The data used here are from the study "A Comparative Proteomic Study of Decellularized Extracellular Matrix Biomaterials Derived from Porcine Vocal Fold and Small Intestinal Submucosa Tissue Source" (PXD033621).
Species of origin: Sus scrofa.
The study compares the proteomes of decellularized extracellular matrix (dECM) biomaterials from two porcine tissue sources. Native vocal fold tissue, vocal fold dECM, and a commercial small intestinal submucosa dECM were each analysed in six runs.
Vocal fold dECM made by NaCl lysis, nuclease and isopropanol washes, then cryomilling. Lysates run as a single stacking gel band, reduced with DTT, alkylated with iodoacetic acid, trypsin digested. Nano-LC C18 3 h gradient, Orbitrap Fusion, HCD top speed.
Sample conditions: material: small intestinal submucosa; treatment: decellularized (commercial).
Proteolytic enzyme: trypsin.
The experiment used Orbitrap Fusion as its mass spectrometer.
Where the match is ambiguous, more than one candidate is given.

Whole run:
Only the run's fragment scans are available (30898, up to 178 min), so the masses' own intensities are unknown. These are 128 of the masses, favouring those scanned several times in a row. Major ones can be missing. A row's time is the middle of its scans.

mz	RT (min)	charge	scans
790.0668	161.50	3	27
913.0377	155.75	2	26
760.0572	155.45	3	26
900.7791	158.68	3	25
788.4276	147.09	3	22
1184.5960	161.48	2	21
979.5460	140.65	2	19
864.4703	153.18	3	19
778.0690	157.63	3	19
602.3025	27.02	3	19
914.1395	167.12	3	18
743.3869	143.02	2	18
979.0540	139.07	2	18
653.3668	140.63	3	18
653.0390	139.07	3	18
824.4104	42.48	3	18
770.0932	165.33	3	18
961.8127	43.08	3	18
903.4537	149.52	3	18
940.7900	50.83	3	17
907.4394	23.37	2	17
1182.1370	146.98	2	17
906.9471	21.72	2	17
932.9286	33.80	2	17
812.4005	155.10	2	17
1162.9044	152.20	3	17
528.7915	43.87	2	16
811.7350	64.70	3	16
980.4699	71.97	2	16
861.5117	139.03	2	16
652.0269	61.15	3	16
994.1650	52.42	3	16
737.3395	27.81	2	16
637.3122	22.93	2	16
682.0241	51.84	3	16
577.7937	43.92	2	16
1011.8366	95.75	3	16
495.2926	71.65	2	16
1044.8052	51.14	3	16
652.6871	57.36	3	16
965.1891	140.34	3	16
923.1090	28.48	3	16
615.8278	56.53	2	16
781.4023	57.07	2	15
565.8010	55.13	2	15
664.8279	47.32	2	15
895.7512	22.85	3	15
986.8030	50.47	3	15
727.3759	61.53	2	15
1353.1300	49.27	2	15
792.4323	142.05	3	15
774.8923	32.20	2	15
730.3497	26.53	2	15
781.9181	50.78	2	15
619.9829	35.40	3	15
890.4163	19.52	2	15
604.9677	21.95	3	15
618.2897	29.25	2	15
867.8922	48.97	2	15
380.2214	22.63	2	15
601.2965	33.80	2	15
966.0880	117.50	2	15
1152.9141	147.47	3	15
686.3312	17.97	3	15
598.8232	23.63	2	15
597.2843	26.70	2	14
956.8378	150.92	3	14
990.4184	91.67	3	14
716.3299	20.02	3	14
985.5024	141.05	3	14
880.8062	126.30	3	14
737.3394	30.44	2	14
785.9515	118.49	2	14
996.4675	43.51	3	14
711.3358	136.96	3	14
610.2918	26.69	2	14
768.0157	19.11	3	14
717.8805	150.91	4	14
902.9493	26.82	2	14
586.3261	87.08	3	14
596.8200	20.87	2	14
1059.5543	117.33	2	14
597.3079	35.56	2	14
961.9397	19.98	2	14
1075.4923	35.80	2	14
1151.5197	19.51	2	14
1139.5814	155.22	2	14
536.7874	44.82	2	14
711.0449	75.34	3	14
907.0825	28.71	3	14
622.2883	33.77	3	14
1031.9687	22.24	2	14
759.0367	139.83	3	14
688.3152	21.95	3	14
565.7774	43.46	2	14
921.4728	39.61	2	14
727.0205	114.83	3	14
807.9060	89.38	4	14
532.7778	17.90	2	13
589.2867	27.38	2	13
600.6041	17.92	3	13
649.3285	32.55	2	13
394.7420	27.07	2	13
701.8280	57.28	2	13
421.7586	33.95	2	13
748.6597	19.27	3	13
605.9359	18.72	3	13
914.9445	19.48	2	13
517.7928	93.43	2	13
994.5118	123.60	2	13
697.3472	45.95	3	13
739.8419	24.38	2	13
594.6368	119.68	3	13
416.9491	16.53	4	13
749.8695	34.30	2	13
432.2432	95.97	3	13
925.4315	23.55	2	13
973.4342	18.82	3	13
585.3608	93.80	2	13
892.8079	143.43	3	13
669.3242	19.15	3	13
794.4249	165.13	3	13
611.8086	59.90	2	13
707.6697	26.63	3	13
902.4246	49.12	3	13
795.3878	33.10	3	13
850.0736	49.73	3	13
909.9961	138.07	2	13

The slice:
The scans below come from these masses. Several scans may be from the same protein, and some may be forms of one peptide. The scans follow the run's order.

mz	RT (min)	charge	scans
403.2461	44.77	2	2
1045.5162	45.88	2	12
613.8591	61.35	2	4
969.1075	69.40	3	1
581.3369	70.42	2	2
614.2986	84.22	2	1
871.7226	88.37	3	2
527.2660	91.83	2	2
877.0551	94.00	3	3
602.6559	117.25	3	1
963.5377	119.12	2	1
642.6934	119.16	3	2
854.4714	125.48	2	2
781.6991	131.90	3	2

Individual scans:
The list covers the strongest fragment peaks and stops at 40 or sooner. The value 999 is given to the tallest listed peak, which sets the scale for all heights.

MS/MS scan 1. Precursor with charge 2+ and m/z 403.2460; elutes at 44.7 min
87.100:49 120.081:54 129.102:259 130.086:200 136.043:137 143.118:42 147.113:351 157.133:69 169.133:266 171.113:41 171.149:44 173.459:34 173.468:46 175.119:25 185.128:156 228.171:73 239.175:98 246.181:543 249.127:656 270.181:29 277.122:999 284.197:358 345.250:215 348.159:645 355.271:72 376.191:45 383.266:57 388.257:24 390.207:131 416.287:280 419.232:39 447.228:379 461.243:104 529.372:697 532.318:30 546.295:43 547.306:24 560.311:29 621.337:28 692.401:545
Annotated peaks: {"147.113": "y1+ +K", "246.181": "y2+ +V", "345.250": "y3+ +V", "416.287": "y4+ +A", "529.372": "y5+ +L", "692.401": "y6+ +M[+31.9898]", "277.122": "b2+ +LM[+31.9898]", "390.207": "b3+ +L", "461.243": "b4+ +A", "560.311": "b5+ +V", "129.102": "y1-H2O+", "130.086": "y1-NH3+", "228.171": "y2-H2O+", "249.127": "a2+", "532.318": "a5+", "143.118": "int(AV-CO)", "157.133": "int(LA-CO)", "171.113": "int(AV)", "185.128": "int(LA)", "270.181": "int(AVV)", "284.197": "int(LAV)", "348.159": "int(M[+31.9898]LA)", "383.266": "int(LAVV)", "447.228": "int(M[+31.9898]LAV)"}
Suggested sequence: LM[+31.9898]LAVVK
ID confidence: highly likely
Source protein: Annexin (A0A8D0RSK3)

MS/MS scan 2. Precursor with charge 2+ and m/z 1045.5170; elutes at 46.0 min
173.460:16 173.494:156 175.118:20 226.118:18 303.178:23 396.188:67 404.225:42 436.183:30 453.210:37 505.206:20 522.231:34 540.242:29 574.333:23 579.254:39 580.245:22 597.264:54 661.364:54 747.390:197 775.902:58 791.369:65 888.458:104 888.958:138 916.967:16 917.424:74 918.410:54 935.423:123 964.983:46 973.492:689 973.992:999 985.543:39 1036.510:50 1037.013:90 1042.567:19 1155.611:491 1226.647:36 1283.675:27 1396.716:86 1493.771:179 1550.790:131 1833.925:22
Annotated peaks: none made
Suggested sequence: none found

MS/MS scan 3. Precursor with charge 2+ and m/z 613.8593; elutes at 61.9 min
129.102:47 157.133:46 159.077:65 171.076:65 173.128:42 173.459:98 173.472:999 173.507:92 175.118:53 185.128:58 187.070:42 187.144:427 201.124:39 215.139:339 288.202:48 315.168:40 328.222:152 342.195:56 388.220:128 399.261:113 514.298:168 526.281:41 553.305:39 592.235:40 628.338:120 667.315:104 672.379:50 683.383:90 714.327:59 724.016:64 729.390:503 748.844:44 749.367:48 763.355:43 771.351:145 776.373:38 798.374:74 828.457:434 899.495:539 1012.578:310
Annotated peaks: {"175.118": "y1+ +R", "288.202": "y2+ +I", "514.298": "y4+ +PE", "628.338": "y5+ +N", "729.390": "y6+ +T", "828.457": "y7+ +V", "899.495": "y8+ +A", "1012.578": "y9+ +L", "215.139": "b2+ +TL", "328.222": "b3+ +L", "399.261": "b4+ +A", "187.144": "a2+", "157.133": "int(LA-CO)", "173.128": "int(VT-CO)", "185.128": "int(LA)", "201.124": "int(VT)", "315.168": "int(VTN)"}
Suggested sequence: TLLAVTNPEIR
ID confidence: almost certain
Source protein: Complement component C5 (Q6VPV1)

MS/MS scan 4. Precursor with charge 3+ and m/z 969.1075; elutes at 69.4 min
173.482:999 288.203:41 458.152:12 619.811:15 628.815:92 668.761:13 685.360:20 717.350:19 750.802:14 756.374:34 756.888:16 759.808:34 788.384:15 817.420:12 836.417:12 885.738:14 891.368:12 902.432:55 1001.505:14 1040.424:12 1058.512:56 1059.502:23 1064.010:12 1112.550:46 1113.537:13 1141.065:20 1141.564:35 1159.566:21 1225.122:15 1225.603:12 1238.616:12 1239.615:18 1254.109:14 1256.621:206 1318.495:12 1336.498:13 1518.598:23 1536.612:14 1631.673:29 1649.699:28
Annotated peaks: none made
Suggested sequence: no peptide assigned

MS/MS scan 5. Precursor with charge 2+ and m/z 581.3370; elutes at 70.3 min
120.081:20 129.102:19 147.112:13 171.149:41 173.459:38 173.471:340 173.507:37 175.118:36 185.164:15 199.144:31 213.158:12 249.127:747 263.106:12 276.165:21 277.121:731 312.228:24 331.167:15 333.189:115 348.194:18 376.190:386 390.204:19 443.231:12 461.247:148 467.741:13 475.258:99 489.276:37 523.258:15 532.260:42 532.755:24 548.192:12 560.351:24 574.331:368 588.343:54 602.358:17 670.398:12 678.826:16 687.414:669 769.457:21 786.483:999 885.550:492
Annotated peaks: {"175.118": "y1+ +R", "276.165": "y2+ +T", "333.189": "y3+ +G", "461.247": "y4+ +Q", "574.331": "y5+ +L", "687.414": "y6+ +L", "786.483": "y7+ +V", "885.550": "y8+ +V", "277.121": "b2+ +M[+31.9898]L", "376.190": "b3+ +V", "475.258": "b4+ +V", "588.343": "b5+ +L", "443.231": "y4-H2O+", "769.457": "y7-NH3+", "249.127": "a2+", "348.194": "a3+", "560.351": "a5+", "171.149": "int(VV-CO)", "185.164": "int(LV-CO)", "199.144": "int(VV)", "213.158": "int(LV)", "312.228": "int(LVV)"}
Suggested sequence: M[+31.9898]LVVLLQGTR
ID confidence: highly likely
Source protein: Annexin (A0A8D0RSK3)

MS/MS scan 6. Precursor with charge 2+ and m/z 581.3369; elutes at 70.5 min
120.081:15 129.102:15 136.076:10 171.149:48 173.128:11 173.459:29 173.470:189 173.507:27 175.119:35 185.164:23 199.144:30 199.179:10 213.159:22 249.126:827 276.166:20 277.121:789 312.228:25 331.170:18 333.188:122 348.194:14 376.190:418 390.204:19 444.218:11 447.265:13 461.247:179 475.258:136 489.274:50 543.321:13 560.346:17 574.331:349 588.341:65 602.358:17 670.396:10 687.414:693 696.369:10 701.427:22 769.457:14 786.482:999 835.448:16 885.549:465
The same precursor as scan 5 and at about the same time. Shared peaks include scan 5's y1+, y2+, y3+, y4+, y5+, y6+, y7+ and y8+.
Annotated peaks: {"175.119": "y1+ +R", "276.166": "y2+ +T", "333.188": "y3+ +G", "461.247": "y4+ +Q", "574.331": "y5+ +L", "687.414": "y6+ +L", "786.482": "y7+ +V", "885.549": "y8+ +V", "277.121": "b2+ +M[+31.9898]L", "376.190": "b3+ +V", "475.258": "b4+ +V", "588.341": "b5+ +L", "701.427": "b6+ +L", "444.218": "y4-NH3+", "769.457": "y7-NH3+", "249.126": "a2+", "348.194": "a3+", "447.265": "a4+", "560.346": "a5+", "171.149": "int(VV-CO)", "185.164": "int(LV-CO)", "199.144": "int(VV)", "213.159": "int(LV)", "312.228": "int(LVV)"}
Suggested sequence: M[+31.9898]LVVLLQGTR
ID confidence: highly likely
Source protein: Annexin (A0A8D0RSK3)

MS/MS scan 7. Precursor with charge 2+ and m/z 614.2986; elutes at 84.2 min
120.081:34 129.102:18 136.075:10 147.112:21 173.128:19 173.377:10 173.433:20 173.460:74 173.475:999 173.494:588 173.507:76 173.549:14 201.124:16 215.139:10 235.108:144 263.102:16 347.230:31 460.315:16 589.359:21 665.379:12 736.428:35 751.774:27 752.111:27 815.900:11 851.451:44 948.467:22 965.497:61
Annotated peaks: {"147.112": "y1+ +K", "347.230": "y3+ +TV", "460.315": "y4+ +I", "589.359": "y5+ +E", "736.428": "y6+ +F", "851.451": "y7+ +D", "965.497": "y8+ +N", "263.102": "b2+ +DF", "129.102": "y1-H2O+", "948.467": "y8-NH3+", "235.108": "a2+", "120.081": "immonium F"}
Suggested sequence: DFNDFEITVK
ID confidence: almost certain
Source protein: Complement component C5 (Q6VPV1)

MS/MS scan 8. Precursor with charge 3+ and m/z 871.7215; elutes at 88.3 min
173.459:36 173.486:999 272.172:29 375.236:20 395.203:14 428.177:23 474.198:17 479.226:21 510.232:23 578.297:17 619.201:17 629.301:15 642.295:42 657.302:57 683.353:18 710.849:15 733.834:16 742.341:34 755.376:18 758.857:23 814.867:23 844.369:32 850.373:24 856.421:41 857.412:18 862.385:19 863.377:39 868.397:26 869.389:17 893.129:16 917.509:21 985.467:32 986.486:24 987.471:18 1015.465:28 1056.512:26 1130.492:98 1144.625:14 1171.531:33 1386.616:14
Annotated peaks: {"479.226": "y4+", "642.295": "y5+ +Y", "755.376": "y6+ +L", "856.421": "y7+ +T", "985.467": "y8+ +E", "1056.512": "y9+ +A", "1171.531": "y10+ +D", "1386.616": "y12+ +SQ", "742.341": "y13++ +P", "395.203": "b4+", "510.232": "b5+ +D", "657.302": "b6+ +F", "868.397": "b8+ +PN", "1015.465": "b9+ +F", "1130.492": "b10+ +D", "578.297": "y5-CH4SO+", "733.834": "y13-NH3++", "629.301": "a6+", "987.471": "a9+", "428.177": "int(DPSQ)", "474.198": "int(DFPN)"}
Suggested sequence: GSIHDFPNFDPSQDAETLYNAM[+15.9949]K
ID confidence: almost certain
Source protein: Annexin (A0A8D0RSK3)

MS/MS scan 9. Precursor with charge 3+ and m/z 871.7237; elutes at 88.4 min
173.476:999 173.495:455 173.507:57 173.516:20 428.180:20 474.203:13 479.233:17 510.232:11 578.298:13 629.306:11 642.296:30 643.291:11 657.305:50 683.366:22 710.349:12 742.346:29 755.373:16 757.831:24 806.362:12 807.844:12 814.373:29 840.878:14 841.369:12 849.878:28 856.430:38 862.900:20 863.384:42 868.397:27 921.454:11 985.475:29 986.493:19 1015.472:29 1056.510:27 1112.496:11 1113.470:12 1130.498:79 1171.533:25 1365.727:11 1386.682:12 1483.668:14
The same precursor as scan 8 and at about the same time. The peaks in common include that scan's y4+, y5+, y6+, y7+, y8+, y9+, y10+ and y13++.
Annotated peaks: {"479.233": "y4+", "642.296": "y5+ +Y", "755.373": "y6+ +L", "856.430": "y7+ +T", "985.475": "y8+ +E", "1056.510": "y9+ +A", "1171.533": "y10+ +D", "1483.668": "y13+ +PSQ", "742.346": "y13++", "510.232": "b5+", "657.305": "b6+ +F", "868.397": "b8+ +PN", "1015.472": "b9+ +F", "1130.498": "b10+ +D", "578.298": "y5-CH4SO+", "710.349": "y13-CH4SO++", "1112.496": "b10-H2O+", "1113.470": "b10-NH3+", "629.306": "a6+"}
Suggested sequence: GSIHDFPNFDPSQDAETLYNAM[+15.9949]K
ID confidence: almost certain
Source protein: Annexin (A0A8D0RSK3)

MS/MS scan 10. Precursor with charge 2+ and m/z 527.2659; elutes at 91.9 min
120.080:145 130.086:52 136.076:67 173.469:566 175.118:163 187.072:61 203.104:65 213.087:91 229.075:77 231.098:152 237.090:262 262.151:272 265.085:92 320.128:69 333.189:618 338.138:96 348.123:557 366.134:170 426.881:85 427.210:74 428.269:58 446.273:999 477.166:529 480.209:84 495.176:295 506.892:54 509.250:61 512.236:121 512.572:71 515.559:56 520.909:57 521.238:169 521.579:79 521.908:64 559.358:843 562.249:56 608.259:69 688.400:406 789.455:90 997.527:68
Annotated peaks: {"175.118": "y1+ +R", "262.151": "y2+ +S", "333.189": "y3+ +A", "446.273": "y4+ +L", "559.358": "y5+ +I", "688.400": "y6+ +E", "789.455": "y7+ +T", "265.085": "b2+ +C[+47.9847]L", "366.134": "b3+ +T", "495.176": "b4+ +E", "608.259": "b5+ +I", "348.123": "b3-H2O+", "477.166": "b4-H2O+", "237.090": "a2+", "338.138": "a3+", "203.104": "int(TE-CO)", "213.087": "int(TE-H2O)", "231.098": "int(TE)"}
Suggested sequence: C[+47.9847]LTEILASR
ID confidence: highly likely
Source protein: Annexin (A0A8D0RSK3)

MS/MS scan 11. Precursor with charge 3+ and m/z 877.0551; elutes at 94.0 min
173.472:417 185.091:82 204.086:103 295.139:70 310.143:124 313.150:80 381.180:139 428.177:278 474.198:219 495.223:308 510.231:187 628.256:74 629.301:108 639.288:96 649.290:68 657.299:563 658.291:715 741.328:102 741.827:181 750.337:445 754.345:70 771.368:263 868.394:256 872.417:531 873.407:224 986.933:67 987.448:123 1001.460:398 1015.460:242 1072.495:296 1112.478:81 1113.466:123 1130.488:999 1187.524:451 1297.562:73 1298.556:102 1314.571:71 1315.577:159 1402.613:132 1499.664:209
Relative to scan 9, the neutral mass is about 15.99 Da heavier. The peaks in common include that scan's b5+, b6+, b8+, b9+ and b10+. Moved by the same mass: scan 9's y4+ to 495.223, y5+ to 658.291, y6+ to 771.368, y7+ to 872.417, y8+ to 1001.460.
Annotated peaks: {"310.143": "y2+ +M[+31.9898]K", "381.180": "y3+ +A", "495.223": "y4+ +N", "658.291": "y5+ +Y", "771.368": "y6+ +L", "872.417": "y7+ +T", "1001.460": "y8+ +E", "1072.495": "y9+ +A", "1187.524": "y10+ +D", "1315.577": "y11+ +Q", "1402.613": "y12+ +S", "1499.664": "y13+ +P", "750.337": "y13++", "986.933": "y17++", "510.231": "b5+", "657.299": "b6+ +F", "754.345": "b7+ +P", "868.394": "b8+ +N", "1015.460": "b9+ +F", "1130.488": "b10+ +D", "1314.571": "b12+ +PS", "1298.556": "y11-NH3+", "741.328": "y13-H2O++", "741.827": "y13-NH3++", "639.288": "b6-H2O+", "1112.478": "b10-H2O+", "1113.466": "b10-NH3+", "629.301": "a6+", "185.091": "int(PS)", "295.139": "int(PSQ-H2O)", "313.150": "int(PSQ)", "428.177": "int(DPSQ)", "474.198": "int(DFPN)", "628.256": "int(PSQDAE)"}
Suggested sequence: GSIHDFPNFDPSQDAETLYNAM[+31.9898]K
ID confidence: highly likely
Source protein: Annexin (A0A8D0RSK3)

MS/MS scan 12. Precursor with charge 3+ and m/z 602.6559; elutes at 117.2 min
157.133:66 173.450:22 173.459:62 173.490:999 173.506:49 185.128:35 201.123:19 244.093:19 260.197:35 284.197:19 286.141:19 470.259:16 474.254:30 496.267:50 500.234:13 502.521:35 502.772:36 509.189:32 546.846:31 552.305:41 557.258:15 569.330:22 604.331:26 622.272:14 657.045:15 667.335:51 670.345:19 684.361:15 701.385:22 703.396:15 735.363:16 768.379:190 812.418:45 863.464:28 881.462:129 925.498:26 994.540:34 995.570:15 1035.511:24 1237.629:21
Annotated peaks: {"260.197": "y2+ +IK", "552.305": "y4+ +YE", "667.335": "y5+ +D", "768.379": "y6+ +T", "881.462": "y7+ +L", "994.540": "y8+ +L", "1237.629": "y10+ +DQ", "185.128": "b2+ +AL", "284.197": "b3+ +V", "470.259": "b5+ +EG", "569.330": "b6+ +V", "684.361": "b7+ +D", "812.418": "b8+ +Q", "925.498": "b9+ +L", "863.464": "y7-H2O+", "157.133": "a2+", "286.141": "int(VEG)", "509.189": "int(TDYE)"}
Suggested sequence: ALVEGVDQLLTDYEIK
ID confidence: almost certain
Source protein: Complement component C5 (Q6VPV1)

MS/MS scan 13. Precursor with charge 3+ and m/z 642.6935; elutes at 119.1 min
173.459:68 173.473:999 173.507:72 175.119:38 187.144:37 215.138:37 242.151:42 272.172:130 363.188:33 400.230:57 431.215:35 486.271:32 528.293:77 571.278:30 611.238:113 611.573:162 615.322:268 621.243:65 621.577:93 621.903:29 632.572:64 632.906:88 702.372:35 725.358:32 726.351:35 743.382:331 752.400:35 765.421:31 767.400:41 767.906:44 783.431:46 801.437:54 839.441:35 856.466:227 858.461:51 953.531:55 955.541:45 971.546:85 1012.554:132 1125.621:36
Annotated peaks: {"175.119": "y1+ +R", "272.172": "y2+ +P", "400.230": "y3+ +Q", "528.293": "y4+ +Q", "615.322": "y5+ +S", "743.382": "y6+ +Q", "856.466": "y7+ +L", "955.541": "y8+ +V", "1012.554": "y9+ +G", "1125.621": "y10+ +L", "215.138": "b2+ +LT", "431.215": "b4+ +TD", "702.372": "b7+ +LSA", "801.437": "b8+ +V", "971.546": "b10+ +LG", "725.358": "y6-H2O+", "726.351": "y6-NH3+", "363.188": "y6-H2O++", "839.441": "y7-NH3+", "783.431": "b8-H2O+", "953.531": "b10-H2O+", "187.144": "a2+", "242.151": "int(LQ)"}
Suggested sequence: LTTDLSAVLGVLQSQQPR
ID confidence: almost certain
Source protein: MYB binding protein 1a (MYBBP1A, A0A286ZYY8)

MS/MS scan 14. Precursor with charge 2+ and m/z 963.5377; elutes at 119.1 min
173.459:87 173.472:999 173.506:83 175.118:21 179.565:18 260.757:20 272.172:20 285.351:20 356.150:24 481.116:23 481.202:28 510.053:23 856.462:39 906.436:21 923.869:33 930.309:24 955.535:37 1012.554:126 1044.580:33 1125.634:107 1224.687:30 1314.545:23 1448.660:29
Same neutral mass as scan 13, in a different charge state and at about the same time. The peaks in common include scan 13's y1+, y2+, y7+, y8+, y9+ and y10+.
Annotated peaks: {"175.118": "y1+ +R", "272.172": "y2+ +P", "856.462": "y7+", "955.535": "y8+ +V", "1012.554": "y9+ +G", "1125.634": "y10+ +L", "1224.687": "y11+ +V"}
Suggested sequence: LTTDLSAVLGVLQSQQPR
ID confidence: highly likely
Source protein: MYB binding protein 1a (MYBBP1A, A0A286ZYY8)

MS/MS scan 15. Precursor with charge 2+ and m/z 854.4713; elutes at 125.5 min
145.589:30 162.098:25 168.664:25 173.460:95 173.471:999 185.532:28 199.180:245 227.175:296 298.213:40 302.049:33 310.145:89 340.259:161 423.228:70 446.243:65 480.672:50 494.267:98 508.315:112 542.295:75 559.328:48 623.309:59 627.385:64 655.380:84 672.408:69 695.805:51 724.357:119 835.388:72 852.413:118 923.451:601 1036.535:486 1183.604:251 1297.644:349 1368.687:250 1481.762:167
Annotated peaks: {"310.145": "y2+ +M[+31.9898]K", "423.228": "y3+ +L", "494.267": "y4+ +A", "623.309": "y5+ +E", "724.357": "y6+ +T", "852.413": "y7+ +Q", "923.451": "y8+ +A", "1036.535": "y9+ +L", "1183.604": "y10+ +F", "1297.644": "y11+ +N", "1368.687": "y12+ +A", "1481.762": "y13+ +L", "227.175": "b2+ +IL", "340.259": "b3+ +L", "672.408": "b6+ +ANF", "835.388": "y7-NH3+", "508.315": "b5-NH3+", "655.380": "b6-NH3+", "199.180": "a2+", "298.213": "int(LLA)", "446.243": "int(LANF)"}
Suggested sequence: ILLANFLAQTEALM[+31.9898]K
ID confidence: highly likely
Source protein: Glucose-6-phosphate isomerase (GPI, P08059)

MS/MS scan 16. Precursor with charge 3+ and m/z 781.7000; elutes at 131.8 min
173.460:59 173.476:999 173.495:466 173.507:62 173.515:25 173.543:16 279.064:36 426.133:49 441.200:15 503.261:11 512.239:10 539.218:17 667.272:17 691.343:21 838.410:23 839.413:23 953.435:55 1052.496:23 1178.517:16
Annotated peaks: {"503.261": "y4+", "691.343": "y6+ +ST", "838.410": "y7+ +F", "953.435": "y8+ +D", "1052.496": "y9+ +V", "279.064": "b2+ +DM[+31.9898]", "426.133": "b3+ +F", "539.218": "b4+ +L", "667.272": "b5+ +Q", "1178.517": "b10+", "839.413": "y7+ iso1"}
Suggested sequence: DM[+31.9898]FLQPDLDALVDFSTNNQK
ID confidence: about even
Source protein: MYB binding protein 1a (MYBBP1A, A0A286ZYY8), if the peptide is right

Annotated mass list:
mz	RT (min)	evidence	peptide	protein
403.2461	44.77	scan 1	LM[+31.9898]LAVVK	Annexin (A0A8D0RSK3)
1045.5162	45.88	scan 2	unassigned	-
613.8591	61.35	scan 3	TLLAVTNPEIR	Complement component C5 (Q6VPV1)
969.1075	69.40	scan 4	unassigned	-
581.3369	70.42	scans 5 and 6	M[+31.9898]LVVLLQGTR	Annexin (A0A8D0RSK3)
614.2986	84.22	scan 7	DFNDFEITVK	Complement component C5 (Q6VPV1)
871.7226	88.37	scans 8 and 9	GSIHDFPNFDPSQDAETLYNAM[+15.9949]K	Annexin (A0A8D0RSK3)
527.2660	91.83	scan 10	C[+47.9847]LTEILASR	Annexin (A0A8D0RSK3)
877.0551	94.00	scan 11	GSIHDFPNFDPSQDAETLYNAM[+31.9898]K	Annexin (A0A8D0RSK3)
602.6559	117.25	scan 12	ALVEGVDQLLTDYEIK	Complement component C5 (Q6VPV1)
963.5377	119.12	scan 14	LTTDLSAVLGVLQSQQPR	MYBBP1A
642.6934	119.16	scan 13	LTTDLSAVLGVLQSQQPR	MYBBP1A
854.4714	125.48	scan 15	ILLANFLAQTEALM[+31.9898]K	GPI
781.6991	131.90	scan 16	DM[+31.9898]FLQPDLDALVDFSTNNQK (only a guess)	MYBBP1A, if the peptide is right

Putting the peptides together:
- Scans 1, 5, 6, 8, 9, 10 and 11: 4 peptides of Annexin (A0A8D0RSK3). These scans cover residues 15-37, 117-125, 160-169 and 244-250 of its 676 residues.
- Scans 3, 7 and 12: 3 peptides of Complement component C5 (Q6VPV1). These scans cover residues 242-251, 756-766 and 1439-1454 of its 1677 residues.